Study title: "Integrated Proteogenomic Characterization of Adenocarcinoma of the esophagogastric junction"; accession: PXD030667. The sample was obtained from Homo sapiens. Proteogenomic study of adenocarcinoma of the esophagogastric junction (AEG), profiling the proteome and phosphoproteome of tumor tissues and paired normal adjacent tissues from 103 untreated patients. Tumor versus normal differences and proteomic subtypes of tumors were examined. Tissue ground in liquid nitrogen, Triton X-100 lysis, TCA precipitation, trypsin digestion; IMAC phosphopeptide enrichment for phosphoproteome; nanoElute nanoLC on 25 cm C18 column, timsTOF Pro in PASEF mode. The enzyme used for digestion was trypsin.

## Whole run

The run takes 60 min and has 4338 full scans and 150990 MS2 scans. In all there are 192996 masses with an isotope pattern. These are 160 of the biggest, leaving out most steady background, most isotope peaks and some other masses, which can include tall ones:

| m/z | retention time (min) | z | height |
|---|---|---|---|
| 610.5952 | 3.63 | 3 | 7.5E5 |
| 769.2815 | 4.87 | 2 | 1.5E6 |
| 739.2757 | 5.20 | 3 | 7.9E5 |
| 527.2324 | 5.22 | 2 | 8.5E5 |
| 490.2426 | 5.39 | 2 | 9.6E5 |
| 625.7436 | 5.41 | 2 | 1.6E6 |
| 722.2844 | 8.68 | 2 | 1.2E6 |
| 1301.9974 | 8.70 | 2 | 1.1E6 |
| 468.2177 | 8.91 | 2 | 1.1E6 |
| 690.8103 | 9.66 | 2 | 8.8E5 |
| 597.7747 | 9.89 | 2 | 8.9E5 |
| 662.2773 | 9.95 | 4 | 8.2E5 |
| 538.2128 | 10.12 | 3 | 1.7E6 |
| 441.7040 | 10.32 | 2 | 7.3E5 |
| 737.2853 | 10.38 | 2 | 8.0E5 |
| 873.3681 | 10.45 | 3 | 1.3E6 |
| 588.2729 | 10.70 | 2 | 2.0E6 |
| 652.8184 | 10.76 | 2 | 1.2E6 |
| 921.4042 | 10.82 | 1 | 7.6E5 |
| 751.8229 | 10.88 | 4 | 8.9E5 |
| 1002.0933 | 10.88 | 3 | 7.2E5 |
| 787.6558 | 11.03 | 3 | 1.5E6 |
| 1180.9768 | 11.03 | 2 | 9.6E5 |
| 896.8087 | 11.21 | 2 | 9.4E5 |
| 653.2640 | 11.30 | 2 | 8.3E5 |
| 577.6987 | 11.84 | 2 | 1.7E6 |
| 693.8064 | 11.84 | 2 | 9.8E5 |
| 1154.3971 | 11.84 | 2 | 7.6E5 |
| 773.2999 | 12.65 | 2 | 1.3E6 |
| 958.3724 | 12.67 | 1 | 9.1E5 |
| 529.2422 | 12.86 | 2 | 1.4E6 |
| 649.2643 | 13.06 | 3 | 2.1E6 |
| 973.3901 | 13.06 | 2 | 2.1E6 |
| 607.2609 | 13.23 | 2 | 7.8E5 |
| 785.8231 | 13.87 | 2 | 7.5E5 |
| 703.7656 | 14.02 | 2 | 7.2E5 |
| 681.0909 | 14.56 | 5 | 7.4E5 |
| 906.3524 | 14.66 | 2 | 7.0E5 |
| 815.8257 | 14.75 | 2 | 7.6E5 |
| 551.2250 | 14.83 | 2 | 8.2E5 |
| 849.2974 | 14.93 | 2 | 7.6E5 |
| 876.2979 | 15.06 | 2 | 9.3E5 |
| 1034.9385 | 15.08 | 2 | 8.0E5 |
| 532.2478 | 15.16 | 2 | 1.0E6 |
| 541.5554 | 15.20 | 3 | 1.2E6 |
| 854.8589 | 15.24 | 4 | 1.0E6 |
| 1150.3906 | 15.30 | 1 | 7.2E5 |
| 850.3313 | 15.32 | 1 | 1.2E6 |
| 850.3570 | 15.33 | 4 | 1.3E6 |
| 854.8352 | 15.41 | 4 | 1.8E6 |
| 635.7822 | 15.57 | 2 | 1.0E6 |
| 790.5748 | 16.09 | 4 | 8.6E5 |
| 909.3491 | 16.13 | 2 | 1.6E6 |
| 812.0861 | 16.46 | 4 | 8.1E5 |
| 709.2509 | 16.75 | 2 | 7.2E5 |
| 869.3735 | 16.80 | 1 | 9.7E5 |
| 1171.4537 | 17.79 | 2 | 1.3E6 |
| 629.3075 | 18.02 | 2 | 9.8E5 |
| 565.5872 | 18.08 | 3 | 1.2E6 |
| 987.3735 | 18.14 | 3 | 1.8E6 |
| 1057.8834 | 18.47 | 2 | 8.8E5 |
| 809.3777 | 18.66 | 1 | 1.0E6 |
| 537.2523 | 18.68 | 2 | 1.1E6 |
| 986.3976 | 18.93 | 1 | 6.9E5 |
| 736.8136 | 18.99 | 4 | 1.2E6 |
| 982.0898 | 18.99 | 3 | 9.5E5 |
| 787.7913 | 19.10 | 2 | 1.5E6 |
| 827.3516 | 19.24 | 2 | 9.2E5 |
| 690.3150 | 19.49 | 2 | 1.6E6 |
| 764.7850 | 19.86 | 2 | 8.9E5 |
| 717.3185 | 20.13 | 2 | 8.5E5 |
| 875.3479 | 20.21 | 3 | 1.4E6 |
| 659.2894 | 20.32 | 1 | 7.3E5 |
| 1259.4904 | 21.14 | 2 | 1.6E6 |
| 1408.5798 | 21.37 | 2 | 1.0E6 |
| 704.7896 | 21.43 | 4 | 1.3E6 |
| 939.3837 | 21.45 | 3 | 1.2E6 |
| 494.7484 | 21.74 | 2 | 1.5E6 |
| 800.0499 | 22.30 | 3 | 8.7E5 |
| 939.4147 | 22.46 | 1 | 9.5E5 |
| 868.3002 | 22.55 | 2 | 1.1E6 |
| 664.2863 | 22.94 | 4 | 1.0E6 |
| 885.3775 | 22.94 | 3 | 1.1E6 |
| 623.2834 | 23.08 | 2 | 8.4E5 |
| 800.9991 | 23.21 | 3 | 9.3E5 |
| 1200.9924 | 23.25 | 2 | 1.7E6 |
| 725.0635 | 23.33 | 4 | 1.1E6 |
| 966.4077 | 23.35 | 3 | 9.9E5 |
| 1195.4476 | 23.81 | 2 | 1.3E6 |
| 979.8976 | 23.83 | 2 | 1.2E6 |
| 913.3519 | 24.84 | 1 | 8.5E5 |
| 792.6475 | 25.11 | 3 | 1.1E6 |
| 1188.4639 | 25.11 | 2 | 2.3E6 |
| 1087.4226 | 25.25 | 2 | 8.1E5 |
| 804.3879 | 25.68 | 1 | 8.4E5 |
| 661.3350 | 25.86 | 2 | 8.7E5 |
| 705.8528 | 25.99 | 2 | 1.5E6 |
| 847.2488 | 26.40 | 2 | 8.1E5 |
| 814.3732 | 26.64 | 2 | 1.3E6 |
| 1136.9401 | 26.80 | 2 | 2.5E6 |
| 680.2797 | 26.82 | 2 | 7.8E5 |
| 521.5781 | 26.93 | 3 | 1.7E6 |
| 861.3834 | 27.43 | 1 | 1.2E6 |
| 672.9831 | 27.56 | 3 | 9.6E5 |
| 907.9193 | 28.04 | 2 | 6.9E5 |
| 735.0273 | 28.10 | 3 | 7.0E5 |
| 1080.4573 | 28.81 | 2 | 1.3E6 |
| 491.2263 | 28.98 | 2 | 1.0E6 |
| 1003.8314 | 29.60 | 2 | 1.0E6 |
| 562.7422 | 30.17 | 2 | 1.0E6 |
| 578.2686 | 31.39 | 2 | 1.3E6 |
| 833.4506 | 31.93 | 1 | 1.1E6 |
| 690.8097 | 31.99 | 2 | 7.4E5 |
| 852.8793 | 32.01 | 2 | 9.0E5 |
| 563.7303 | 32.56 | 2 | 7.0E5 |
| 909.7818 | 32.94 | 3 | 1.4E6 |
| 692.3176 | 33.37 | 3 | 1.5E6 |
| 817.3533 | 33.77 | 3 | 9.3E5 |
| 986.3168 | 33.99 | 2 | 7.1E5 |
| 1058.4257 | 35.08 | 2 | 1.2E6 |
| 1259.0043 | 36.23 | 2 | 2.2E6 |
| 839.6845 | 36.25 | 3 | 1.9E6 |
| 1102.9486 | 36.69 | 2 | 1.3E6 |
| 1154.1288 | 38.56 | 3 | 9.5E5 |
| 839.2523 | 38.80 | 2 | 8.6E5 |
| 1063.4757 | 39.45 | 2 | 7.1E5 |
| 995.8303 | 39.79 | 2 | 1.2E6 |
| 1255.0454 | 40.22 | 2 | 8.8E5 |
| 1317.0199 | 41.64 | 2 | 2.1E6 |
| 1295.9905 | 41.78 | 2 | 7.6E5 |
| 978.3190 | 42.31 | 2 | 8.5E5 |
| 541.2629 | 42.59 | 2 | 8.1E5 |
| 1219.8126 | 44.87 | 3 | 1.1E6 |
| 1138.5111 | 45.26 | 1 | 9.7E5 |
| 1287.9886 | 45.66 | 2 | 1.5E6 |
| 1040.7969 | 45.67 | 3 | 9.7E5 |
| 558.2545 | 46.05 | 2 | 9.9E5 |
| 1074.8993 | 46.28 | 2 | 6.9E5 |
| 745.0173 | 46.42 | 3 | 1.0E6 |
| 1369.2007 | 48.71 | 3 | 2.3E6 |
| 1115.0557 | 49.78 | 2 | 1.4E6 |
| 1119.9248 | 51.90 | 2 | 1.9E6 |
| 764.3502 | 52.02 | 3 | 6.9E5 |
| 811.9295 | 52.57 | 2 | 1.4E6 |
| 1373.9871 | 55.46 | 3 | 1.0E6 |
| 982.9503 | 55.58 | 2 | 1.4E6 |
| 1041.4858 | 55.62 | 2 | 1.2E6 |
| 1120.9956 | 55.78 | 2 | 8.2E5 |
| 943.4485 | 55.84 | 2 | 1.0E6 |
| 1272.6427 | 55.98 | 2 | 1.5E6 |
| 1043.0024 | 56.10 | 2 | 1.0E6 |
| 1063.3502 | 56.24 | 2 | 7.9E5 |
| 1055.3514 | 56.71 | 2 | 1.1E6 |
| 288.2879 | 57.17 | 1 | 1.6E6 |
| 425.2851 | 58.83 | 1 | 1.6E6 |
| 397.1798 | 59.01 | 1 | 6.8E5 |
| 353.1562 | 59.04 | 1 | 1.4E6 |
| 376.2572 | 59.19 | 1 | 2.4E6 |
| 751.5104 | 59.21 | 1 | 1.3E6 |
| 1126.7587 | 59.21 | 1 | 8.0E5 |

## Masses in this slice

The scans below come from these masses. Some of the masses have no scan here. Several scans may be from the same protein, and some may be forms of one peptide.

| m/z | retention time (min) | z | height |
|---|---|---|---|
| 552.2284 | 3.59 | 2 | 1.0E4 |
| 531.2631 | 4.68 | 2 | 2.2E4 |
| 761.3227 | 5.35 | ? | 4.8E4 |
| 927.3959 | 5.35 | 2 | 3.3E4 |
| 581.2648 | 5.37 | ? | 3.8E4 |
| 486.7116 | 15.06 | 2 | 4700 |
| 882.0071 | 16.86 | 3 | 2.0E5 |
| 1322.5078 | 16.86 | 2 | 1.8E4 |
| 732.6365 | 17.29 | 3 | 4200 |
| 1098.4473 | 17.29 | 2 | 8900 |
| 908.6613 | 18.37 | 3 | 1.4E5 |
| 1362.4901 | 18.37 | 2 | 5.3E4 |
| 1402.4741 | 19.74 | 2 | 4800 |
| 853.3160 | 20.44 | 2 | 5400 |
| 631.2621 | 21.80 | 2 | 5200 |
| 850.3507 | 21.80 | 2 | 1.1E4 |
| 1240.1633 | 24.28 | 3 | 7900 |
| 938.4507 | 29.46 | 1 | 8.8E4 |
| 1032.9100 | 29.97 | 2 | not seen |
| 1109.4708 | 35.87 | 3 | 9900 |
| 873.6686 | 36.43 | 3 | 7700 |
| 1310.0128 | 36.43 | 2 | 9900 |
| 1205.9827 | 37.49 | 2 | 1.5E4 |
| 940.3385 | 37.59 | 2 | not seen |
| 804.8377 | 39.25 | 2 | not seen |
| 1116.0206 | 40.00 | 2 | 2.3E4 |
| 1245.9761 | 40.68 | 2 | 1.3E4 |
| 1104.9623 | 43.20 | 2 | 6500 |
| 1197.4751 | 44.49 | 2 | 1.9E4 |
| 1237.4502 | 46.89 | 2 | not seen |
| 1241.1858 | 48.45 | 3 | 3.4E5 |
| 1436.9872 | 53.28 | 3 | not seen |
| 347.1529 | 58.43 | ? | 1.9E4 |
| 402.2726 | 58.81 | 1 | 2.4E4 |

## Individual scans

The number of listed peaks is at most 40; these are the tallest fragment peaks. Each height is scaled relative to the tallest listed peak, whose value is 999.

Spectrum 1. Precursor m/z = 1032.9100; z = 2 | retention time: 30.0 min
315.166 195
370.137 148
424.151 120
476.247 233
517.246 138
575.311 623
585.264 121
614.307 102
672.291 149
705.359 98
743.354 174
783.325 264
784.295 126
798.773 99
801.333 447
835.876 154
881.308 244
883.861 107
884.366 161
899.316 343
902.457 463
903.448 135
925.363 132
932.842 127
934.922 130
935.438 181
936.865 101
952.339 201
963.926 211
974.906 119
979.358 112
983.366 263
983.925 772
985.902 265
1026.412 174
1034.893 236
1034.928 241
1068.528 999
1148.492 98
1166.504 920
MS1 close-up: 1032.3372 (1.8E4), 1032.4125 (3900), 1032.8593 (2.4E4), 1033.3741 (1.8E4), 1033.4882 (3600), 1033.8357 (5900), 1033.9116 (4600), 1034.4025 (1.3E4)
Assigned peaks: [(315.166, "b(3)"), (476.247, "y(4)"), (575.311, "y(5)"), (585.264, "b(7)-H3PO4"), (672.291, "b(8)-H3PO4"), (783.325, "y(15)-H3PO4++"), (801.333, "b(9)-H3PO4"), (881.308, "b(9)-H2O"), (883.861, "y(17)-H3PO4++"), (884.366, "y(17)-H3PO4++ M+1"), (899.316, "b(9)"), (902.457, "y(8)"), (932.842, "y(17)++"), (979.358, "b(10)-NH3"), (983.925, "parent-H3PO4++"), (1068.528, "y(10)-H3PO4"), (1148.492, "y(10)-H2O"), (1166.504, "y(10)")]
Potential peptides:
#1 TVNSGGS(+79.97)SEPS(+79.97)PTEVDVSR (likely, 70%)
#2 TVNS(+79.97)GGSSEPS(+79.97)PTEVDVSR (unlikely, 20%)
#3 TVNSGGSS(+79.97)EPS(+79.97)PTEVDVSR (unlikely, 10%)
Protein: F-box only protein 38 (FBXO38, Q6PIJ6)

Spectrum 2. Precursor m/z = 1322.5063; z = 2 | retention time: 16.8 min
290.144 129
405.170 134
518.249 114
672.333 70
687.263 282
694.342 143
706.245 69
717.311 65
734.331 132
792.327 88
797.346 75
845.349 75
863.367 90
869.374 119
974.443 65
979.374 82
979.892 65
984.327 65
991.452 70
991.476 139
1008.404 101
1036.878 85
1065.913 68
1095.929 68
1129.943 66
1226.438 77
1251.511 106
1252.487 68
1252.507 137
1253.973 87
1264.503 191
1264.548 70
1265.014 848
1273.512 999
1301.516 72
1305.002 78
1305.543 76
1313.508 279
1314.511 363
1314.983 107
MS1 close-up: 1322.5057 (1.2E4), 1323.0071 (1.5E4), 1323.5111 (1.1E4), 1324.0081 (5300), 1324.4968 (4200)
Assigned peaks: [(290.144, "y(2)"), (405.170, "y(3)"), (518.249, "y(4)"), (687.263, "b(8)"), (717.311, "y(6)-NH3"), (734.331, "y(6)"), (797.346, "y(14)-H3PO4++"), (845.349, "y(7)-H2O"), (863.367, "y(7)"), (974.443, "y(8)-NH3"), (979.374, "y(16)++"), (991.476, "y(8)"), (1036.878, "y(17)++"), (1226.438, "b(23)-H2O++"), (1252.487, "b(13)-H3PO4"), (1273.512, "parent-H3PO4++"), (1313.508, "parent-H2O++")]
Potential peptides:
#1 EGEAAGGDHETES(+79.97)TSDKETDIDDR (unlikely, 35%)
#2 EGEAAGGDHETESTS(+79.97)DKETDIDDR (unlikely, 25%)
#3 EGEAAGGDHET(+79.97)ESTSDKETDIDDR (unlikely, 20%)
#4 EGEAAGGDHETEST(+79.97)SDKETDIDDR (unlikely, 10%)
Protein: Phosphatidate cytidylyltransferase 1 (CDS1, Q92903)

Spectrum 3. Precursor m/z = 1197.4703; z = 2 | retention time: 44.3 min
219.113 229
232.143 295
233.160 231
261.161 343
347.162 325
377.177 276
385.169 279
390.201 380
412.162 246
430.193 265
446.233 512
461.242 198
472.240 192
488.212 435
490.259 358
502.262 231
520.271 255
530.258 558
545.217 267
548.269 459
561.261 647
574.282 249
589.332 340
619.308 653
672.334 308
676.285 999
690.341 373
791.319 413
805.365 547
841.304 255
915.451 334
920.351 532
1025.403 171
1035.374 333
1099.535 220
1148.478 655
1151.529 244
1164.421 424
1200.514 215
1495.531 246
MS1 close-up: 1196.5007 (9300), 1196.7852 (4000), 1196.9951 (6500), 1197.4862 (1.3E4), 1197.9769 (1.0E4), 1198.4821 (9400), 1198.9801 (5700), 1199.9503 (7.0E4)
Assigned peaks: [(377.177, "y(3)"), (412.162, "b(3)"), (490.259, "y(4)"), (589.332, "y(5)"), (915.451, "y(8)"), (1148.478, "parent-H3PO4++")]
Potential peptides:
#1 (-17.03)-QHYLS(+79.97)SEDEPDDNPDVLDSR (possible, 55%)
#2 (-17.03)-QHYLSS(+79.97)EDEPDDNPDVLDSR (unlikely, 25%)
#3 (-17.03)-QHY(+79.97)LSSEDEPDDNPDVLDSR (unlikely, 10%)
Protein: Biorientation of chromosomes in cell division protein 1-like 1 (BOD1L1, Q8NFC6)

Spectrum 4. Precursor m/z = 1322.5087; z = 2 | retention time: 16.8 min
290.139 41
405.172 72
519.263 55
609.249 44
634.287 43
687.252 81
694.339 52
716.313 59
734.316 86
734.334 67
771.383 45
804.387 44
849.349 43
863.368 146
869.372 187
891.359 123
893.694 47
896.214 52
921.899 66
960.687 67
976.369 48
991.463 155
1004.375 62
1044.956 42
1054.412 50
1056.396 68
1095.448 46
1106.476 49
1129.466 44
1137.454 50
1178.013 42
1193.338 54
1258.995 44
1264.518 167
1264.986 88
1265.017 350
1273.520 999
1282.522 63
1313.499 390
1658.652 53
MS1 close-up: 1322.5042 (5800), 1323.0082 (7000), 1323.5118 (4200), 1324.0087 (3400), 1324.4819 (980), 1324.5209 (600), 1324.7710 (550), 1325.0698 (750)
Assigned peaks: [(290.139, "y(2)"), (405.172, "y(3)"), (687.252, "b(8)"), (716.313, "y(6)-H2O"), (734.334, "y(6)"), (863.368, "y(7)"), (991.463, "y(8)"), (1054.412, "b(11)"), (1056.396, "y(18)-H2O++"), (1106.476, "y(9)"), (1273.520, "parent-H3PO4++"), (1313.499, "parent-H2O++")]
Potential peptides:
#1 EGEAAGGDHETES(+79.97)TSDKETDIDDR (possible, 40%)
#2 EGEAAGGDHETESTS(+79.97)DKETDIDDR (unlikely, 30%)
#3 EGEAAGGDHETEST(+79.97)SDKETDIDDR (unlikely, 10%)
#4 EGEAAGGDHET(+79.97)ESTSDKETDIDDR (unlikely, 5%)
Protein: Phosphatidate cytidylyltransferase 1 (CDS1, Q92903)

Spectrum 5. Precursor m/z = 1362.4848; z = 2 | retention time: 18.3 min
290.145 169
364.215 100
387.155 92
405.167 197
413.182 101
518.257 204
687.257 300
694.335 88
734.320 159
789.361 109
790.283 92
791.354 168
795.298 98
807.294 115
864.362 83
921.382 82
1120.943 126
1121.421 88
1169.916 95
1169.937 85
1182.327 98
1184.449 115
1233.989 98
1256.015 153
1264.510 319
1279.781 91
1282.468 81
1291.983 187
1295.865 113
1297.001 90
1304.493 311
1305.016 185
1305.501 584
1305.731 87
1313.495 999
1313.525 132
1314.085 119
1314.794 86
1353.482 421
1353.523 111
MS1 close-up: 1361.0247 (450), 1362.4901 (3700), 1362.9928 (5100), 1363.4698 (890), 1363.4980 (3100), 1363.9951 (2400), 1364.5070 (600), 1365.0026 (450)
Assigned peaks: [(290.145, "y(2)"), (387.155, "b(4)"), (405.167, "y(3)"), (518.257, "y(4)"), (687.257, "b(8)"), (734.320, "y(6)"), (1313.495, "parent-H3PO4++"), (1353.482, "parent-H2O++"), (1353.523, "b(14)-H3PO4")]
Potential peptides:
#1 EGEAAGGDHETES(+79.97)TS(+79.97)DKETDIDDR (unlikely, 30%)
#2 EGEAAGGDHET(+79.97)ESTS(+79.97)DKETDIDDR (unlikely, 15%)
#3 EGEAAGGDHETEST(+79.97)S(+79.97)DKETDIDDR (unlikely, 10%)
#4 EGEAAGGDHET(+79.97)ES(+79.97)TSDKETDIDDR (unlikely, 5%)
Protein: Phosphatidate cytidylyltransferase 1 (CDS1, Q92903), if the peptide is right

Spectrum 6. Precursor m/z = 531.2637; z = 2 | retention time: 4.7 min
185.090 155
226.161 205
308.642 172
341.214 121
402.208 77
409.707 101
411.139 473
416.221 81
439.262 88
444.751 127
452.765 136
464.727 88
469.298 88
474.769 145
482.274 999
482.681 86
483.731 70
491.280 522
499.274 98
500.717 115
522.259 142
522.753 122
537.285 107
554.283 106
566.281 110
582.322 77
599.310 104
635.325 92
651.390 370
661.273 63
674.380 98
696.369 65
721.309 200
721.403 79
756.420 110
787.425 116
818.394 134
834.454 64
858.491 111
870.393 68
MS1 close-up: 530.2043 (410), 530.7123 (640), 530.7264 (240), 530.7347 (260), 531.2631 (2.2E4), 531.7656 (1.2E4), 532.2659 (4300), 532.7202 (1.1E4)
Assigned peaks: [(341.214, "y(3)"), (409.707, "y(7)++"), (411.139, "b(3)"), (482.274, "parent-H3PO4++"), (522.259, "parent-H2O++"), (522.753, "parent-NH3++"), (651.390, "y(6)"), (721.309, "b(6)"), (818.394, "y(7)")]
Potential peptides:
#1 SRS(+79.97)PGRPPK (probable, 90%)
Protein: Delta(14)-sterol reductase LBR (LBR, Q14739)

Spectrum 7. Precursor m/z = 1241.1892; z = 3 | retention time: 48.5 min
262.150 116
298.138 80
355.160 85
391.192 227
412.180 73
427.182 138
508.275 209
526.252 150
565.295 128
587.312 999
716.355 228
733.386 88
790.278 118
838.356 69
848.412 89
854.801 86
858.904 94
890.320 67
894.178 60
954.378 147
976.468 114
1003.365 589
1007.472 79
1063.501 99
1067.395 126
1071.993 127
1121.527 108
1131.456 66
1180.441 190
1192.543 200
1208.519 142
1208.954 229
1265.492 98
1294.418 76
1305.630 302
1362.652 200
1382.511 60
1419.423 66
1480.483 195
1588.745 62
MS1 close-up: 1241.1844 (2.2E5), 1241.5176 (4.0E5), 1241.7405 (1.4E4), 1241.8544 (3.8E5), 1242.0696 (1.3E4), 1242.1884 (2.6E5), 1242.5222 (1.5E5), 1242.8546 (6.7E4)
Assigned peaks: nothing assigned
Potential peptides: not identified

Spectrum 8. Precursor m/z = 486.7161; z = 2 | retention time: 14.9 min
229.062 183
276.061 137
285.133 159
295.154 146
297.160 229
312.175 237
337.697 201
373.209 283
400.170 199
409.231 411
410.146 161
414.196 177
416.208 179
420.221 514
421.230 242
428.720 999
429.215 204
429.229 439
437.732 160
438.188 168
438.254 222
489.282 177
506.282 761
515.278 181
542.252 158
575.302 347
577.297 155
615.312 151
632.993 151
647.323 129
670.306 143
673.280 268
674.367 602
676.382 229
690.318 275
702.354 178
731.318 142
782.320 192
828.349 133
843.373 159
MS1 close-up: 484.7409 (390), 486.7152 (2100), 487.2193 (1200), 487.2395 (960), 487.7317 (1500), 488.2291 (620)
Assigned peaks: [(295.154, "y(2)-NH3"), (312.175, "y(2)"), (337.697, "y(6)-H3PO4++"), (373.209, "y(7)-H3PO4++"), (409.231, "y(3)"), (437.732, "parent-H3PO4++"), (506.282, "y(4)"), (575.302, "y(5)-H3PO4"), (673.280, "y(5)"), (674.367, "y(6)-H3PO4"), (843.373, "y(7)")]
Potential peptides:
#1 EAVS(+79.97)PPHR (confident, 99%)
Protein: Phosphatidate cytidylyltransferase 1 (CDS1, Q92903)

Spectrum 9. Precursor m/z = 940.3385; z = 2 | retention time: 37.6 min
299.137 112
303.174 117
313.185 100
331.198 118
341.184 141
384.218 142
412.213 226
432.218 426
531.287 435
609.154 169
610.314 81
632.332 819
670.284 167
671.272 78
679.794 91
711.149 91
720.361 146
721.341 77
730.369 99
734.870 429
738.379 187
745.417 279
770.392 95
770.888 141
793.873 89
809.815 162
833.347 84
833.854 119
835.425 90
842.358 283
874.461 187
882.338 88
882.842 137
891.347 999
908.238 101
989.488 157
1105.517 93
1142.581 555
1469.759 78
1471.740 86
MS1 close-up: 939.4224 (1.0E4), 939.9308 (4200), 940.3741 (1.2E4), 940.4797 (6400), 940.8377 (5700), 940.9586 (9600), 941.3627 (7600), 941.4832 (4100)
Assigned peaks: [(299.137, "a(2)"), (303.174, "y(2)"), (432.218, "y(3)"), (531.287, "y(4)"), (609.154, "b(4)"), (632.332, "y(5)"), (745.417, "y(6)"), (809.815, "y(13)-H3PO4++"), (874.461, "y(7)"), (891.347, "parent-H3PO4++"), (908.238, "b(7)-H3PO4"), (989.488, "y(8)")]
Potential peptides:
#1 YYS(+79.97)DS(+79.97)DDELTVEQR (likely, 80%)
#2 YY(+79.97)SDS(+79.97)DDELTVEQR (unlikely, 10%)
Protein: Biorientation of chromosomes in cell division protein 1-like 1 (BOD1L1, Q8NFC6)

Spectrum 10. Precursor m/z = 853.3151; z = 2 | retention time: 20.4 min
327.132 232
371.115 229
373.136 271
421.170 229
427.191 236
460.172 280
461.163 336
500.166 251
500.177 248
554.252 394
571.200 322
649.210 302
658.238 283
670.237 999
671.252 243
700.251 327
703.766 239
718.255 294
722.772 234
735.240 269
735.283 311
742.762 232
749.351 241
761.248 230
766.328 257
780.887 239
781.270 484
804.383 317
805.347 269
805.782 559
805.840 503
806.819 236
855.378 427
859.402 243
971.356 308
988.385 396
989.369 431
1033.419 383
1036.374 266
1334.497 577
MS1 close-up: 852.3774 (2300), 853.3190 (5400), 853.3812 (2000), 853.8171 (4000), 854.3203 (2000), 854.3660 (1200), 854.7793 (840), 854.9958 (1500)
Assigned peaks: [(460.172, "b(5)"), (571.200, "b(6)-H2O")]
Potential peptides:
#1 EGESGEC(+57.02)AVAES(+79.97)EDR as its M+1 isotope (unlikely, 35%)
Protein: Biorientation of chromosomes in cell division protein 1-like 1 (BOD1L1, Q8NFC6), if the peptide is right

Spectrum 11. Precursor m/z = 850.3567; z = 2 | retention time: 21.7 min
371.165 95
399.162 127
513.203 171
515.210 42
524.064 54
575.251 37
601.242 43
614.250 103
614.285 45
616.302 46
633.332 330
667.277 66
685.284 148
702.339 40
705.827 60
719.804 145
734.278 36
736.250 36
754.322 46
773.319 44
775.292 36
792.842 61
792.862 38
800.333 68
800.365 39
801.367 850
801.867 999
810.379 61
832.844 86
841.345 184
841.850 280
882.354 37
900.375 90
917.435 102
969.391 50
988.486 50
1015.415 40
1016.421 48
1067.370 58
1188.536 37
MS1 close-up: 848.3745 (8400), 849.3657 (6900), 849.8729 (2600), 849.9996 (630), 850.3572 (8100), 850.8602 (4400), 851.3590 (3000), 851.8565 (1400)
Assigned peaks: [(371.165, "a(4)"), (399.162, "b(4)"), (513.203, "b(5)"), (614.250, "b(6)"), (616.302, "y(5)-NH3"), (633.332, "y(5)"), (667.277, "b(7)-H2O"), (685.284, "b(7)"), (719.804, "y(12)++"), (800.333, "y(6)"), (801.367, "parent-H3PO4++"), (801.867, "parent-H3PO4++ M+1"), (841.345, "parent-H2O++"), (841.850, "parent-NH3++"), (882.354, "b(9)-H2O"), (900.375, "b(9)"), (917.435, "y(8)-H3PO4"), (969.391, "b(10)-H3PO4"), (988.486, "y(9)-H3PO4"), (1015.415, "y(8)"), (1016.421, "y(8) M+1"), (1067.370, "b(10)")]
Potential peptides:
#1 SSSHNTASQS(+79.97)PDFVR (confident, 99%)
Protein: F-box only protein 38 (FBXO38, Q6PIJ6)

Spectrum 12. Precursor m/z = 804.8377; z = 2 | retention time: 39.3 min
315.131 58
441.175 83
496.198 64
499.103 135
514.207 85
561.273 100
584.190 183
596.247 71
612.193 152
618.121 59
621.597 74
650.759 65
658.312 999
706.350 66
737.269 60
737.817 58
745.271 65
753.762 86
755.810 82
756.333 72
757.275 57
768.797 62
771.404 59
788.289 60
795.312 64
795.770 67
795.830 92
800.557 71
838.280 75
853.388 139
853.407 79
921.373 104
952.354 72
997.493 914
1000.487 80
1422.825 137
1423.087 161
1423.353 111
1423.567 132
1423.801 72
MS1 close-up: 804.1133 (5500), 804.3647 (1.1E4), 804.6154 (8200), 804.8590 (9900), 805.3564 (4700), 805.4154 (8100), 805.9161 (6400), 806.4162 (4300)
Assigned peaks: [(499.103, "b(4)"), (514.207, "b(5)-H3PO4"), (561.273, "y(5)"), (584.190, "a(5)"), (612.193, "b(5)"), (658.312, "y(6)"), (771.404, "y(7)"), (795.830, "parent-H2O++"), (838.280, "b(7)"), (853.388, "b(8)-H3PO4"), (997.493, "y(9)")]
Potential peptides:
#1 TDS(+79.97)DIPEIPPSSDR (possible, 55%)
#2 T(+79.97)DSDIPEIPPSSDR (unlikely, 30%)
Protein: Phosphatidate cytidylyltransferase 1 (CDS1, Q92903)

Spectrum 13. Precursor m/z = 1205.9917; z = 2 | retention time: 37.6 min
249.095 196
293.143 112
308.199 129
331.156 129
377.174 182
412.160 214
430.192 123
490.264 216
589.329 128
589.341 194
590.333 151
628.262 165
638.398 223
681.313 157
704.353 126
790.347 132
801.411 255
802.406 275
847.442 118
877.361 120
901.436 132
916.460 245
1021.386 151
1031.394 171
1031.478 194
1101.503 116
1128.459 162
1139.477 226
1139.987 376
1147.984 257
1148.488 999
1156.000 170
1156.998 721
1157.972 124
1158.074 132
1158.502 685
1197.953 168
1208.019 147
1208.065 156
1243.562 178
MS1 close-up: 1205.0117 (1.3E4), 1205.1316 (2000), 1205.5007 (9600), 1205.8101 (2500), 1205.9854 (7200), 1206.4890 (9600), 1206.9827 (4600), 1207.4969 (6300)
Assigned peaks: [(249.095, "b(2)-NH3"), (377.174, "y(3)"), (412.160, "b(3)-NH3"), (490.264, "y(4)"), (589.329, "y(5)"), (704.353, "y(6)"), (801.411, "y(7)"), (1128.459, "y(10)-NH3"), (1156.998, "parent-H3PO4++")]
Potential peptides:
#1 QHYLS(+79.97)SEDEPDDNPDVLDSR (possible, 55%)
#2 QHYLSS(+79.97)EDEPDDNPDVLDSR (unlikely, 25%)
#3 QHY(+79.97)LSSEDEPDDNPDVLDSR (unlikely, 10%)
Protein: Biorientation of chromosomes in cell division protein 1-like 1 (BOD1L1, Q8NFC6)

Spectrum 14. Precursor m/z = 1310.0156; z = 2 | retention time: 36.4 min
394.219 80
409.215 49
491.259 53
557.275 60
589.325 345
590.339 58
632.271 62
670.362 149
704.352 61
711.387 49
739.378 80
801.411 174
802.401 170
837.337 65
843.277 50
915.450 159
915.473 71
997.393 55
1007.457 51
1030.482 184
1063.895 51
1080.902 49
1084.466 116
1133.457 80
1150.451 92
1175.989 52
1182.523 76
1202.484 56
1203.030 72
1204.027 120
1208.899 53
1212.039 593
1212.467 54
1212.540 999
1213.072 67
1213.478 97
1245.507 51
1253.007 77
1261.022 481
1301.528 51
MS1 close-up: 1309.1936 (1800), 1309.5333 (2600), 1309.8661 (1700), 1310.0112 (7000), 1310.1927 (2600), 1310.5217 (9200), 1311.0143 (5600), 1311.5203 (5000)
Assigned peaks: [(394.219, "b(3)"), (557.275, "b(4)"), (589.325, "y(5)"), (670.362, "b(5)"), (704.352, "y(6)"), (739.378, "b(6)-H3PO4"), (801.411, "y(7)"), (915.450, "y(8)"), (1030.482, "y(9)"), (1150.451, "b(9)-H3PO4"), (1261.022, "parent-H3PO4++")]
Potential peptides:
#1 KQHYLS(+79.97)S(+79.97)EDEPDDNPDVLDSR (confident, 98%)
Protein: Biorientation of chromosomes in cell division protein 1-like 1 (BOD1L1, Q8NFC6)

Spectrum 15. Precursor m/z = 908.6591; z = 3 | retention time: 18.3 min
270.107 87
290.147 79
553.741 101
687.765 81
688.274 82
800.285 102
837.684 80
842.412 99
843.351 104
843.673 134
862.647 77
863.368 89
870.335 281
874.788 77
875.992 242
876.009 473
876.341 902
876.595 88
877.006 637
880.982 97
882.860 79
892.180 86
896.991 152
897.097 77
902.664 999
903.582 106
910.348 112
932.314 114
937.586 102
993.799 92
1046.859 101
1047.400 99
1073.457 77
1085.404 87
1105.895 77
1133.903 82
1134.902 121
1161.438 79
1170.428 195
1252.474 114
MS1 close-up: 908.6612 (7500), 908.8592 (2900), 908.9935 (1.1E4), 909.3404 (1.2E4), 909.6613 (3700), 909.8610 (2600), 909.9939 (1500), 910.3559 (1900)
Assigned peaks: [(290.147, "y(2)"), (553.741, "y(9)++"), (687.765, "y(11)++"), (863.368, "y(7)"), (876.009, "parent-H3PO4+++"), (876.341, "parent-H3PO4+++ M+1"), (902.664, "parent-H2O+++"), (1133.903, "y(19)++"), (1252.474, "b(13)-H3PO4")]
Potential peptides:
#1 EGEAAGGDHETES(+79.97)TS(+79.97)DKETDIDDR (unlikely, 25%)
#2 EGEAAGGDHET(+79.97)ESTS(+79.97)DKETDIDDR (unlikely, 10%)
#3 EGEAAGGDHETES(+79.97)T(+79.97)SDKETDIDDR (unlikely, 5%)
#4 EGEAAGGDHETEST(+79.97)S(+79.97)DKETDIDDR (unlikely, 5%)
Protein: Phosphatidate cytidylyltransferase 1 (CDS1, Q92903), if the peptide is right

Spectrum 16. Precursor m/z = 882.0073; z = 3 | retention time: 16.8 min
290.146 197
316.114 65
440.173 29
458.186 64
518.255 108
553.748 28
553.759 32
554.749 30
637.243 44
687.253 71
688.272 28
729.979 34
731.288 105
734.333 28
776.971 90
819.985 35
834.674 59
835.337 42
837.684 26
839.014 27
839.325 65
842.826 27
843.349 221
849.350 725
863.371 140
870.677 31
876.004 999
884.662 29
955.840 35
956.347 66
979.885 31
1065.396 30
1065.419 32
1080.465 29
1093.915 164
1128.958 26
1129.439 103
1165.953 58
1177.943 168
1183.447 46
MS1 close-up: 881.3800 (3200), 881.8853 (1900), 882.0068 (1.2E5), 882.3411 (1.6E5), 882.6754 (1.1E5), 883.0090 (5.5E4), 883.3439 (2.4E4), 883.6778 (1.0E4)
Assigned peaks: [(290.146, "y(2)"), (316.114, "b(3)"), (440.173, "b(5)-H2O"), (458.186, "b(5)"), (518.255, "y(4)"), (553.748, "y(9)++"), (637.243, "y(10)++"), (687.253, "b(8)"), (731.288, "y(12)++"), (734.333, "y(6)"), (776.971, "y(21)+++"), (819.985, "y(22)+++"), (849.350, "parent-H3PO4+++"), (863.371, "y(7)"), (876.004, "parent-H2O+++"), (955.840, "b(18)++"), (956.347, "b(18)++ M+1"), (1065.419, "y(18)++"), (1080.465, "y(20)-H3PO4++"), (1093.915, "y(19)++"), (1128.958, "b(22)-H3PO4++"), (1129.439, "y(20)++"), (1177.943, "b(22)++"), (1183.447, "b(12)")]
Potential peptides:
#1 EGEAAGGDHETESTS(+79.97)DKETDIDDR (likely, 70%)
#2 EGEAAGGDHETES(+79.97)TSDKETDIDDR (unlikely, 20%)
#3 EGEAAGGDHETEST(+79.97)SDKETDIDDR (unlikely, 10%)
Protein: Phosphatidate cytidylyltransferase 1 (CDS1, Q92903)

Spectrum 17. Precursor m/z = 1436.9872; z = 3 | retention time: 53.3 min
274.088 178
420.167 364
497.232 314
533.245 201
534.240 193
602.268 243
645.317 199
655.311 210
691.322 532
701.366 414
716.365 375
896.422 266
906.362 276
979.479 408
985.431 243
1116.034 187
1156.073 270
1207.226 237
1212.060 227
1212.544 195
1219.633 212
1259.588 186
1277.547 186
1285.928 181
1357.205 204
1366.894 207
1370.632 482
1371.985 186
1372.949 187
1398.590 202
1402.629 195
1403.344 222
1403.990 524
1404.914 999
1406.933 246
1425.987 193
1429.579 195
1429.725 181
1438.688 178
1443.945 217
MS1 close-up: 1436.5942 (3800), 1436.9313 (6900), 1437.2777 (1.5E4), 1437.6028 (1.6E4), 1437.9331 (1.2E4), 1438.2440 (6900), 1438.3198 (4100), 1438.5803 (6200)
Assigned peaks: nothing assigned
Potential peptides: no confident match

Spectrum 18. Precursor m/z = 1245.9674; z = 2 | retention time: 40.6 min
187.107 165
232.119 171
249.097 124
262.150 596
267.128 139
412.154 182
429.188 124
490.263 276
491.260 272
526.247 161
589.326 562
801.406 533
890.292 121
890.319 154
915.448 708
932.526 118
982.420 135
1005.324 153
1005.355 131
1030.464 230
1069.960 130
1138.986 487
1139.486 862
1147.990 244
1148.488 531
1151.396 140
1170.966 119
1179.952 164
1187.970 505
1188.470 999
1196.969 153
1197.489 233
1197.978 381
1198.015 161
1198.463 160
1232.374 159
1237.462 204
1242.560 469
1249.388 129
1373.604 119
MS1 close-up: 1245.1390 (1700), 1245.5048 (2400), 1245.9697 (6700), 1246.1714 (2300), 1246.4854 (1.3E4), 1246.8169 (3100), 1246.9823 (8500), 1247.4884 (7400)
Relative to scan 14, this peptide measures about 128.10 Da lighter. The peaks in common include that scan's y(5), y(7), y(8) and y(9). Moved by the same mass: scan 14's b(4) to 429.188 (b(3) here).
Assigned peaks: [(249.097, "b(2)-NH3"), (262.150, "y(2)"), (412.154, "b(3)-NH3"), (429.188, "b(3)"), (490.263, "y(4)"), (589.326, "y(5)"), (801.406, "y(7)"), (915.448, "y(8)"), (1005.324, "b(7)"), (1030.464, "y(9)"), (1151.396, "b(9)-H3PO4"), (1196.969, "parent-H3PO4++"), (1232.374, "b(9)-NH3"), (1237.462, "parent-NH3++"), (1242.560, "y(11)"), (1249.388, "b(9)")]
Potential peptides:
#1 QHYLS(+79.97)S(+79.97)EDEPDDNPDVLDSR (probable, 85%)
Protein: Biorientation of chromosomes in cell division protein 1-like 1 (BOD1L1, Q8NFC6)

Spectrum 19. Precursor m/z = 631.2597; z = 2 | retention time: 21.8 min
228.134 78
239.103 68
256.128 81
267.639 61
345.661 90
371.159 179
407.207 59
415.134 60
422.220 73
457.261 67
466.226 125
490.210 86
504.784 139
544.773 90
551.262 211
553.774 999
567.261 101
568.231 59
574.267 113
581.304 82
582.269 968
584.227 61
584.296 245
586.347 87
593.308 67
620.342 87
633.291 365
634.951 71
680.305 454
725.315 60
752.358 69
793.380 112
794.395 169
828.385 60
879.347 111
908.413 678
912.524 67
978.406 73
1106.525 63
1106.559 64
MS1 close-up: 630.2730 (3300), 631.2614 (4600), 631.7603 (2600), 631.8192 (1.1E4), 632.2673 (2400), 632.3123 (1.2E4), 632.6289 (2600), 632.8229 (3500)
Assigned peaks: [(256.128, "b(3)-H3PO4"), (422.220, "y(4)"), (551.262, "y(5)"), (582.269, "parent-H3PO4++"), (680.305, "y(6)"), (793.380, "y(7)"), (908.413, "y(8)")]
Potential peptides:
#1 S(+79.97)SVDLEESSTK (likely, 65%)
#2 SS(+79.97)VDLEESSTK (unlikely, 30%)
Protein: Biorientation of chromosomes in cell division protein 1-like 1 (BOD1L1, Q8NFC6)

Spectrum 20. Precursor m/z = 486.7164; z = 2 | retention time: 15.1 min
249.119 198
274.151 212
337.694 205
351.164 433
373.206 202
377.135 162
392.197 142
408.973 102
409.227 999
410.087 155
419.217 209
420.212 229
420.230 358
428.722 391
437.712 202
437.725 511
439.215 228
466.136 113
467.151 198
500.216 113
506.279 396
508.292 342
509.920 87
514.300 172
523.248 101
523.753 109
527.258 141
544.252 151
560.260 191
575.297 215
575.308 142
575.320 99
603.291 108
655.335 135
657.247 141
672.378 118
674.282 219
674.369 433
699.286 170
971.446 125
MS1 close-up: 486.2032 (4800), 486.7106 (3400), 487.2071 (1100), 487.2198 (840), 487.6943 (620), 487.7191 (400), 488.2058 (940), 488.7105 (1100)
Assigned peaks: [(337.694, "y(6)-H3PO4++"), (373.206, "y(7)-H3PO4++"), (392.197, "y(3)-NH3"), (409.227, "y(3)"), (437.725, "parent-H3PO4++"), (467.151, "b(4)"), (506.279, "y(4)"), (575.308, "y(5)-H3PO4"), (674.369, "y(6)-H3PO4")]
Potential peptides:
#1 EAVS(+79.97)PPHR (confident, 99%)
Protein: Phosphatidate cytidylyltransferase 1 (CDS1, Q92903)

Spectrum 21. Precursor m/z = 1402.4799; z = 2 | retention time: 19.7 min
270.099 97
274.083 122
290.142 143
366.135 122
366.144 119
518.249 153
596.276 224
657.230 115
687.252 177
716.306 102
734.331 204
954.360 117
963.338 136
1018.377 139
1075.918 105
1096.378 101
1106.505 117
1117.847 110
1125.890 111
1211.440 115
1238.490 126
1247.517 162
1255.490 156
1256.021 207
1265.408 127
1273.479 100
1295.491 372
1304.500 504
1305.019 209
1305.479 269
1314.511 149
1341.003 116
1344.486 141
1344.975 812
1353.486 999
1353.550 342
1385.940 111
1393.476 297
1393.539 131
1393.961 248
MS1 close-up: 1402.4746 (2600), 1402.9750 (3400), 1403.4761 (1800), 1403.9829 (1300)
Assigned peaks: [(290.142, "y(2)"), (518.249, "y(4)"), (687.252, "b(8)"), (716.306, "y(6)-H2O"), (734.331, "y(6)"), (1096.378, "y(18)-H3PO4++"), (1106.505, "y(9)"), (1255.490, "y(10)-H2O"), (1273.479, "y(10)"), (1353.486, "parent-H3PO4++"), (1393.476, "parent-H2O++"), (1393.961, "parent-NH3++")]
Potential peptides:
#1 EGEAAGGDHET(+79.97)ES(+79.97)TS(+79.97)DKETDIDDR (unlikely, 25%)
#2 EGEAAGGDHETES(+79.97)T(+79.97)S(+79.97)DKETDIDDR (unlikely, 20%)
#3 EGEAAGGDHET(+79.97)EST(+79.97)S(+79.97)DKETDIDDR (unlikely, 15%)
#4 EGEAAGGDHET(+79.97)ES(+79.97)TSDKET(+79.97)DIDDR (unlikely, 5%)
Protein: Phosphatidate cytidylyltransferase 1 (CDS1, Q92903), if the peptide is right

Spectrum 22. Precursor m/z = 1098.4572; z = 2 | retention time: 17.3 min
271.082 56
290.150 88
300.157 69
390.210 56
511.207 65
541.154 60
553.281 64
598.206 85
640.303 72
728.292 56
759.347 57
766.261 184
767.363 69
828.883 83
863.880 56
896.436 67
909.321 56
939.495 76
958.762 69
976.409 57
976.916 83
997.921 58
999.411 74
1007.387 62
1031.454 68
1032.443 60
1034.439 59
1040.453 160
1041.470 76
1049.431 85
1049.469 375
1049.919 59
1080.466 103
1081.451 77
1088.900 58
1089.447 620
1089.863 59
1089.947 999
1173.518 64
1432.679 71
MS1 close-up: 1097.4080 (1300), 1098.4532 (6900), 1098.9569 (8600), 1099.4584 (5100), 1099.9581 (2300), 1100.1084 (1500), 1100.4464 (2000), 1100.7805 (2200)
Assigned peaks: [(390.210, "y(4)"), (553.281, "y(5)"), (640.303, "y(6)"), (766.261, "b(6)"), (828.883, "y(18)++"), (976.409, "y(20)++"), (976.916, "y(20)++ M+1"), (1007.387, "b(9)-H2O"), (1049.469, "parent-H3PO4++"), (1089.447, "parent-H2O++"), (1089.947, "parent-NH3++")]
Potential peptides:
#1 EDKS(+79.97)PETGTAGGSSTASYSAGR (probable, 85%)
Protein: Biorientation of chromosomes in cell division protein 1-like 1 (BOD1L1, Q8NFC6)

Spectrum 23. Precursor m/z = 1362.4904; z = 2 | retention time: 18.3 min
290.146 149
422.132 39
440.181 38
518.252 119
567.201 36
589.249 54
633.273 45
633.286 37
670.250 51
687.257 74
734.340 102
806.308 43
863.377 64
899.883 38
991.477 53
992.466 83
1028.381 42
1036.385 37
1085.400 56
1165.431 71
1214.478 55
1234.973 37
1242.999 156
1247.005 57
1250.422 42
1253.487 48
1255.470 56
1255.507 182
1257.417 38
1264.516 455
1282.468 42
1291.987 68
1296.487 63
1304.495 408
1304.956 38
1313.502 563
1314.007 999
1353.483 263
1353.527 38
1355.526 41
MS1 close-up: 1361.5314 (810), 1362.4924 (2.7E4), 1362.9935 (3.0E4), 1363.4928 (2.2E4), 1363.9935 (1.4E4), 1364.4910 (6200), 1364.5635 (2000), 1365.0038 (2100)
Assigned peaks: [(290.146, "y(2)"), (440.181, "b(5)-H2O"), (518.252, "y(4)"), (633.286, "y(5)"), (687.257, "b(8)"), (734.340, "y(6)"), (806.308, "b(9)-H2O"), (863.377, "y(7)"), (991.477, "y(8)"), (1036.385, "b(11)-H2O"), (1165.431, "b(12)-H2O"), (1255.470, "y(10)-H2O"), (1313.502, "parent-H3PO4++"), (1314.007, "parent-H3PO4++ M+1"), (1353.483, "parent-H2O++"), (1353.527, "b(14)-H3PO4")]
Potential peptides:
#1 EGEAAGGDHETES(+79.97)TS(+79.97)DKETDIDDR (unlikely, 35%)
#2 EGEAAGGDHET(+79.97)ESTS(+79.97)DKETDIDDR (unlikely, 25%)
#3 EGEAAGGDHETEST(+79.97)S(+79.97)DKETDIDDR (unlikely, 15%)
Protein: Phosphatidate cytidylyltransferase 1 (CDS1, Q92903), if the peptide is right

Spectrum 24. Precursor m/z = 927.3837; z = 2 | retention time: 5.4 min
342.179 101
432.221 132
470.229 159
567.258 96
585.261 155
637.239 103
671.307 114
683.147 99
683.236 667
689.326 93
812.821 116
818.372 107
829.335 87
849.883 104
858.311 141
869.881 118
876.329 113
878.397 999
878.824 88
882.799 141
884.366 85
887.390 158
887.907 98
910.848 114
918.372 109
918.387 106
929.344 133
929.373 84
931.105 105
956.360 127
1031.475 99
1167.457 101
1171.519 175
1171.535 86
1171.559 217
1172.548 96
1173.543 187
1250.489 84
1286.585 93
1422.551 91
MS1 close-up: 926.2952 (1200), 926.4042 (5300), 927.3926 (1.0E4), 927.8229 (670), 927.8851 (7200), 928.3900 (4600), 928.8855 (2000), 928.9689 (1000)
Assigned peaks: [(342.179, "b(4)-H3PO4"), (432.221, "y(3)"), (470.229, "b(5)-H3PO4"), (585.261, "b(6)-H3PO4"), (671.307, "y(5)-H2O"), (683.236, "b(6)"), (689.326, "y(5)"), (818.372, "y(6)"), (878.397, "parent-H3PO4++"), (918.387, "parent-H2O++"), (1171.535, "y(9)"), (1172.548, "y(9) M+1"), (1286.585, "y(10)"), (1422.551, "b(12)")]
Potential peptides:
#1 SKS(+79.97)GQDPQQEQEQER (possible, 55%)
#2 S(+79.97)KSGQDPQQEQEQER (unlikely, 30%)
Protein: Tether containing UBX domain for GLUT4 (ASPSCR1, Q9BZE9)

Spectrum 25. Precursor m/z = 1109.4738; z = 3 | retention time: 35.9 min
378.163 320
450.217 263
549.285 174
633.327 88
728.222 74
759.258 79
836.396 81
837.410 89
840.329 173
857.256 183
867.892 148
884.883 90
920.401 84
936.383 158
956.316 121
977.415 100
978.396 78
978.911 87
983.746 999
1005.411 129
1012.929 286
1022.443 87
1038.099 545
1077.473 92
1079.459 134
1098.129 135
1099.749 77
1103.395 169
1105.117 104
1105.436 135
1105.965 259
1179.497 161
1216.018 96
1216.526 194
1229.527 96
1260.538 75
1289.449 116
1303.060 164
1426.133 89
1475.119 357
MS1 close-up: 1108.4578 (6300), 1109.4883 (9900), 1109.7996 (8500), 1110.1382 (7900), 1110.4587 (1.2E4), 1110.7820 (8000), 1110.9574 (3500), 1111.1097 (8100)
Assigned peaks: [(378.163, "b(3)"), (633.327, "y(5)"), (983.746, "y(28)+++"), (1038.099, "y(29)+++"), (1079.459, "y(20)++"), (1105.965, "y(21)-H2O++"), (1216.018, "y(23)++"), (1216.526, "y(23)++ M+1"), (1303.060, "y(25)++"), (1426.133, "y(28)-H3PO4++"), (1475.119, "y(28)++")]
Potential peptides:
#1 DVYPSC(+57.02)SSTTASTVGNSSSHNTASQS(+79.97)PDFVR (possible, 50%)
#2 DVYPSC(+57.02)SSTTASTVGNSSSHNTAS(+79.97)QSPDFVR (unlikely, 5%)
Protein: F-box only protein 38 (FBXO38, Q6PIJ6), if the peptide is right

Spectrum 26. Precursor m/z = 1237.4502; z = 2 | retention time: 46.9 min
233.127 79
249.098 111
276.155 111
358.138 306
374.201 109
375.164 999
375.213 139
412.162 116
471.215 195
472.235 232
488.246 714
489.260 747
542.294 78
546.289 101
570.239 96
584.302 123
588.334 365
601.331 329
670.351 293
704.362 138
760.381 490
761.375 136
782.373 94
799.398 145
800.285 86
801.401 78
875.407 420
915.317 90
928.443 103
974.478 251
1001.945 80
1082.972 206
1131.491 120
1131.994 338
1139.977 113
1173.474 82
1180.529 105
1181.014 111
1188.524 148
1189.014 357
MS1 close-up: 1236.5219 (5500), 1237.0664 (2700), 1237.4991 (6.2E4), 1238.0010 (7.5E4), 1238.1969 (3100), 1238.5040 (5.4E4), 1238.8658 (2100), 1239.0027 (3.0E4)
Assigned peaks: [(249.098, "b(2)"), (412.162, "b(3)"), (704.362, "y(6)"), (801.401, "y(7)")]
Potential peptides:
#1 (-17.03)-QHYLS(+79.97)S(+79.97)EDEPDDNPDVLDSR (possible, 55%)
Protein: Biorientation of chromosomes in cell division protein 1-like 1 (BOD1L1, Q8NFC6), if the peptide is right

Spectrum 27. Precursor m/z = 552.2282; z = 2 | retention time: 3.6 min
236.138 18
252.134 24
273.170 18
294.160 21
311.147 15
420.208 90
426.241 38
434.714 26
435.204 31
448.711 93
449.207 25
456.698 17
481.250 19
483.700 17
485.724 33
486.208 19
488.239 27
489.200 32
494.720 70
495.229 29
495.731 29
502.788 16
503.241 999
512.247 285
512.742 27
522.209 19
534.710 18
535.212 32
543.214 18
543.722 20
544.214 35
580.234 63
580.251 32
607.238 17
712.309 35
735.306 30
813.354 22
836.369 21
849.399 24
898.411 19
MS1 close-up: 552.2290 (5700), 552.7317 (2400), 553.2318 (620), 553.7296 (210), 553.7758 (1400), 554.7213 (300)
Assigned peaks: [(252.134, "int PGP"), (420.208, "b(4)-H3PO4"), (426.241, "y(4)"), (434.714, "y(8)-H3PO4++"), (483.700, "y(8)++"), (503.241, "parent-H3PO4++"), (543.722, "parent-NH3++"), (580.234, "b(5)-H3PO4"), (712.309, "y(7)-H3PO4")]
Potential peptides:
#1 HRGS(+79.97)C(+57.02)PGPR (confident, 99%)
Protein: Phosphatidate cytidylyltransferase 1 (CDS1, Q92903)

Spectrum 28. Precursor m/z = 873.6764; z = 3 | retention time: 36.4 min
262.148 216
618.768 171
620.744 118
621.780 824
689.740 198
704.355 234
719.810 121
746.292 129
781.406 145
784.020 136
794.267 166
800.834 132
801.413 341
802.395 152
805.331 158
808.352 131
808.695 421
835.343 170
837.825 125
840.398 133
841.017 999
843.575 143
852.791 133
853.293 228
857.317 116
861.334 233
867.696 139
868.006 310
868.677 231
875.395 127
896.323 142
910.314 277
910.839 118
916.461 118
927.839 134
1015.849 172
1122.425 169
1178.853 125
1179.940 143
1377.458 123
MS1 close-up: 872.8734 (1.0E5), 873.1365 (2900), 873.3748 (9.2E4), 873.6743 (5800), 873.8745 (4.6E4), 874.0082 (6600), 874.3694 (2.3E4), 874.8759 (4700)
Assigned peaks: [(262.148, "y(2)"), (621.780, "y(11)++"), (704.355, "y(6)"), (746.292, "b(12)-H3PO4++"), (801.413, "y(7)"), (808.352, "y(14)++"), (841.017, "parent-H3PO4+++"), (852.791, "b(13)++"), (853.293, "b(13)++ M+1"), (868.006, "parent-NH3+++"), (1015.849, "b(16)++"), (1377.458, "b(10)")]
Potential peptides:
#1 KQHYLS(+79.97)S(+79.97)EDEPDDNPDVLDSR (possible, 45%)
#2 KQHY(+79.97)LS(+79.97)SEDEPDDNPDVLDSR (unlikely, 25%)
#3 KQHY(+79.97)LSS(+79.97)EDEPDDNPDVLDSR (unlikely, 20%)
Protein: Biorientation of chromosomes in cell division protein 1-like 1 (BOD1L1, Q8NFC6)

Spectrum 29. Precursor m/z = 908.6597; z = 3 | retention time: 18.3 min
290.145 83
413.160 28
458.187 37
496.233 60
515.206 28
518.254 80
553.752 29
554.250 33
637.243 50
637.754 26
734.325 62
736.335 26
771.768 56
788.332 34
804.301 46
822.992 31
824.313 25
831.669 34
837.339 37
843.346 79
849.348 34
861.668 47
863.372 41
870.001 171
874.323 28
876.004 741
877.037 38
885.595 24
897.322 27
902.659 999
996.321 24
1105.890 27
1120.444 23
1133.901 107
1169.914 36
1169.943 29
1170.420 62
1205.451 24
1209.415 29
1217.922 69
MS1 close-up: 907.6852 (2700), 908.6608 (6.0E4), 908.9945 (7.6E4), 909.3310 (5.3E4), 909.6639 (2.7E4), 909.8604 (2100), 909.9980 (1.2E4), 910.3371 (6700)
Assigned peaks: [(290.145, "y(2)"), (458.187, "b(5)"), (496.233, "y(8)++"), (515.206, "b(6)"), (518.254, "y(4)"), (553.752, "y(9)++"), (554.250, "y(9)++ M+1"), (637.243, "y(10)++"), (734.325, "y(6)"), (824.313, "b(9)"), (837.339, "y(14)-H3PO4++"), (863.372, "y(7)"), (876.004, "parent-H3PO4+++"), (902.659, "parent-H2O+++"), (1120.444, "y(20)-H3PO4++"), (1133.901, "y(19)++"), (1209.415, "b(22)-NH3++"), (1217.922, "b(22)++")]
Potential peptides:
#1 EGEAAGGDHETES(+79.97)TS(+79.97)DKETDIDDR (unlikely, 30%)
#2 EGEAAGGDHET(+79.97)ESTS(+79.97)DKETDIDDR (unlikely, 25%)
#3 EGEAAGGDHETEST(+79.97)S(+79.97)DKETDIDDR (unlikely, 15%)
#4 EGEAAGGDHET(+79.97)ES(+79.97)TSDKETDIDDR (unlikely, 15%)
Protein: Phosphatidate cytidylyltransferase 1 (CDS1, Q92903)

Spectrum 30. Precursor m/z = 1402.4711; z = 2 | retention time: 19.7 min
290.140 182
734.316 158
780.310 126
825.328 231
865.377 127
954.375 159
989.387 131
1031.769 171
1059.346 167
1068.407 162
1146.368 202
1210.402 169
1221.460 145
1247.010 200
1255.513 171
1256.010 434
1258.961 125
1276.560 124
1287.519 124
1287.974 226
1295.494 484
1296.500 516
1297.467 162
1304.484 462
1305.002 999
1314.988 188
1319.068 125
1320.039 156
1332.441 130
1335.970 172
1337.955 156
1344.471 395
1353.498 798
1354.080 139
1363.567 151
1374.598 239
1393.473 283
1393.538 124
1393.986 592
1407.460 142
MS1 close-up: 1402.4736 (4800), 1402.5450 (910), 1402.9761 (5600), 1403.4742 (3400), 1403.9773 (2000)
Assigned peaks: [(290.140, "y(2)"), (1059.346, "y(16)++"), (1276.560, "y(11)-H3PO4"), (1332.441, "b(13)-H3PO4"), (1337.955, "y(23)++"), (1353.498, "parent-H3PO4++"), (1393.473, "parent-H2O++"), (1393.986, "parent-NH3++")]
Potential peptides:
#1 EGEAAGGDHET(+79.97)ES(+79.97)TSDKET(+79.97)DIDDR (unlikely, 15%)
#2 EGEAAGGDHET(+79.97)ES(+79.97)TS(+79.97)DKETDIDDR (unlikely, 10%)
Protein: Phosphatidate cytidylyltransferase 1 (CDS1, Q92903), if the peptide is right

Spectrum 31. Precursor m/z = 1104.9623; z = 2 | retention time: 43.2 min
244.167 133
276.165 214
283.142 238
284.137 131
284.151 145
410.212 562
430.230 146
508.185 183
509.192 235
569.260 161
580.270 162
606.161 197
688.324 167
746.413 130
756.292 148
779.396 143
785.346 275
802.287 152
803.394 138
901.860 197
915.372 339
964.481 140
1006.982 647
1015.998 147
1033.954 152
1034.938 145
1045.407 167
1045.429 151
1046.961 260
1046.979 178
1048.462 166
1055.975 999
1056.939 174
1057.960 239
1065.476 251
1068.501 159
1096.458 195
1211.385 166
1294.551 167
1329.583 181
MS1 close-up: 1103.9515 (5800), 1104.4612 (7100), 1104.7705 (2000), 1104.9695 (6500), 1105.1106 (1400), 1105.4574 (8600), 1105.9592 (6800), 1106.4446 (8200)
Assigned peaks: [(276.165, "y(2)"), (508.185, "b(4)-H3PO4"), (606.161, "b(4)"), (802.287, "b(6)"), (915.372, "b(7)"), (1055.975, "parent-H3PO4++"), (1096.458, "parent-NH3++"), (1294.551, "y(11)")]
Potential peptides:
#1 RTS(+79.97)T(+79.97)PVIMEGVQEETDTR (unlikely, 30%)
#2 RT(+79.97)ST(+79.97)PVIMEGVQEETDTR (unlikely, 20%)
#3 RT(+79.97)S(+79.97)TPVIMEGVQEETDTR (unlikely, 10%)
Protein: Biorientation of chromosomes in cell division protein 1-like 1 (BOD1L1, Q8NFC6), if the peptide is right

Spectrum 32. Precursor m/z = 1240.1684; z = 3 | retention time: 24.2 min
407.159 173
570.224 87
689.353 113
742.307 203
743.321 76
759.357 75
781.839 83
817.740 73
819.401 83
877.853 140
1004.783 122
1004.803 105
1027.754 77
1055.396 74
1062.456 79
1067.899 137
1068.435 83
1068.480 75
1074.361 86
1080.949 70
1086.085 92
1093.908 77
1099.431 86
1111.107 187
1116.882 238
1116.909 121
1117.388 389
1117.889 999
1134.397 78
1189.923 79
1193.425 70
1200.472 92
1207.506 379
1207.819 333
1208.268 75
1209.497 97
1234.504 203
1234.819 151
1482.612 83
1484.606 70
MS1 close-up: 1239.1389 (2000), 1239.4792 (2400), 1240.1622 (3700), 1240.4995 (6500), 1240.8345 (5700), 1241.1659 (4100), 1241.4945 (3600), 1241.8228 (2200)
Assigned peaks: [(689.353, "y(7)"), (1062.456, "y(10)"), (1207.506, "parent-H3PO4+++"), (1234.504, "parent-NH3+++")]
Potential peptides:
#1 S(+79.97)VSDPVEDKKEQESDEEEEEEEEDEPSGATTR (unlikely, 30%)
#2 SVS(+79.97)DPVEDKKEQESDEEEEEEEEDEPSGATTR (unlikely, 15%)
#3 SVSDPVEDKKEQES(+79.97)DEEEEEEEEDEPSGATTR (unlikely, 10%)
Protein: Biorientation of chromosomes in cell division protein 1-like 1 (BOD1L1, Q8NFC6), if the peptide is right

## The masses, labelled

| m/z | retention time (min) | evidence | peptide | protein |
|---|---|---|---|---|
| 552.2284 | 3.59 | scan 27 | HRGS(+79.97)C(+57.02)PGPR | CDS1 |
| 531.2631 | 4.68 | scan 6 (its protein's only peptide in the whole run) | SRS(+79.97)PGRPPK | LBR (rests on one peptide) |
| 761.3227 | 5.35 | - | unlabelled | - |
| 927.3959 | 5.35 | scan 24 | SKS(+79.97)GQDPQQEQEQER (site uncertain) | ASPSCR1 |
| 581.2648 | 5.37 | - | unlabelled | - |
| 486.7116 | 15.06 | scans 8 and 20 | EAVS(+79.97)PPHR | CDS1 |
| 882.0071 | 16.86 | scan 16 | EGEAAGGDHETESTS(+79.97)DKETDIDDR (site uncertain) | CDS1 |
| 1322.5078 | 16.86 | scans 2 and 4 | EGEAAGGDHETES(+79.97)TSDKETDIDDR (site uncertain) | CDS1 |
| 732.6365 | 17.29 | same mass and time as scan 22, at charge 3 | EDKS(+79.97)PETGTAGGSSTASYSAGR | BOD1L1 |
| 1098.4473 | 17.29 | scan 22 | EDKS(+79.97)PETGTAGGSSTASYSAGR | BOD1L1 |
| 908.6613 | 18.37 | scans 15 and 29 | EGEAAGGDHETES(+79.97)TS(+79.97)DKETDIDDR (site uncertain) | CDS1 |
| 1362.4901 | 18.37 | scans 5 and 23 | EGEAAGGDHETES(+79.97)TS(+79.97)DKETDIDDR (only a guess) | CDS1, if the peptide is right |
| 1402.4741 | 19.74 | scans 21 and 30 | EGEAAGGDHET(+79.97)ES(+79.97)TS(+79.97)DKETDIDDR (only a guess) | CDS1, if the peptide is right |
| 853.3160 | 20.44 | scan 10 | EGESGEC(+57.02)AVAES(+79.97)EDR as its M+1 isotope (only a guess) | BOD1L1, if the peptide is right |
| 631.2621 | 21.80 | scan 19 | S(+79.97)SVDLEESSTK (site uncertain) | BOD1L1 |
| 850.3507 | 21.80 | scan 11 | SSSHNTASQS(+79.97)PDFVR | FBXO38 |
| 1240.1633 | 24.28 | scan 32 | S(+79.97)VSDPVEDKKEQESDEEEEEEEEDEPSGATTR (only a guess) | BOD1L1, if the peptide is right |
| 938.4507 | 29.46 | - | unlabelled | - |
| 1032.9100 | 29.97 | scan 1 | TVNSGGS(+79.97)SEPS(+79.97)PTEVDVSR (site uncertain) | FBXO38 |
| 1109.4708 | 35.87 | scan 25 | DVYPSC(+57.02)SSTTASTVGNSSSHNTASQS(+79.97)PDFVR (uncertain) | FBXO38, if the peptide is right |
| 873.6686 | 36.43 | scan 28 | KQHYLS(+79.97)S(+79.97)EDEPDDNPDVLDSR (site uncertain) | BOD1L1 |
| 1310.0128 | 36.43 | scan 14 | KQHYLS(+79.97)S(+79.97)EDEPDDNPDVLDSR | BOD1L1 |
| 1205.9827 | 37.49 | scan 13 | QHYLS(+79.97)SEDEPDDNPDVLDSR (site uncertain) | BOD1L1 |
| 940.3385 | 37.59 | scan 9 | YYS(+79.97)DS(+79.97)DDELTVEQR (site uncertain) | BOD1L1 |
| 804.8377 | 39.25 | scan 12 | TDS(+79.97)DIPEIPPSSDR (site uncertain) | CDS1 |
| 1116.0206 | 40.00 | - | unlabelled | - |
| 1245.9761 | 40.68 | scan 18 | QHYLS(+79.97)S(+79.97)EDEPDDNPDVLDSR | BOD1L1 |
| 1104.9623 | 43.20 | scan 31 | RTS(+79.97)T(+79.97)PVIMEGVQEETDTR (only a guess) | BOD1L1, if the peptide is right |
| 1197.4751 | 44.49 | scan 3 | (-17.03)-QHYLS(+79.97)SEDEPDDNPDVLDSR (site uncertain) | BOD1L1 |
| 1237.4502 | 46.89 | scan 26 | (-17.03)-QHYLS(+79.97)S(+79.97)EDEPDDNPDVLDSR (uncertain) | BOD1L1, if the peptide is right |
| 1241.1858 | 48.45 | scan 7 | unlabelled | - |
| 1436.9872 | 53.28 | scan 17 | unlabelled | - |
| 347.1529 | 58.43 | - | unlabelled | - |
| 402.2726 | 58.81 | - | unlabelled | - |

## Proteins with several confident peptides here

- Scans 1 and 11: 2 peptides of F-box only protein 38 (FBXO38, Q6PIJ6). These scans cover residues 715-748 of its 1188 residues. Scan 25 may belong here too.
- Scans 2, 4, 8, 12, 16, 20, 27 and 29: 4 peptides of Phosphatidate cytidylyltransferase 1 (CDS1, Q92903). These scans cover residues 6-46 and 54-67 of its 461 residues. Scans 5, 15, 21, 23 and 30 may belong here too.
- Scans 3, 9, 13, 14, 18, 19, 22 and 28: 5 peptides of Biorientation of chromosomes in cell division protein 1-like 1 (BOD1L1, Q8NFC6). These scans cover residues 480-493, 537-547, 2472-2493 and 2774-2794 of its 3051 residues. Scans 10, 26, 31 and 32 may belong here too.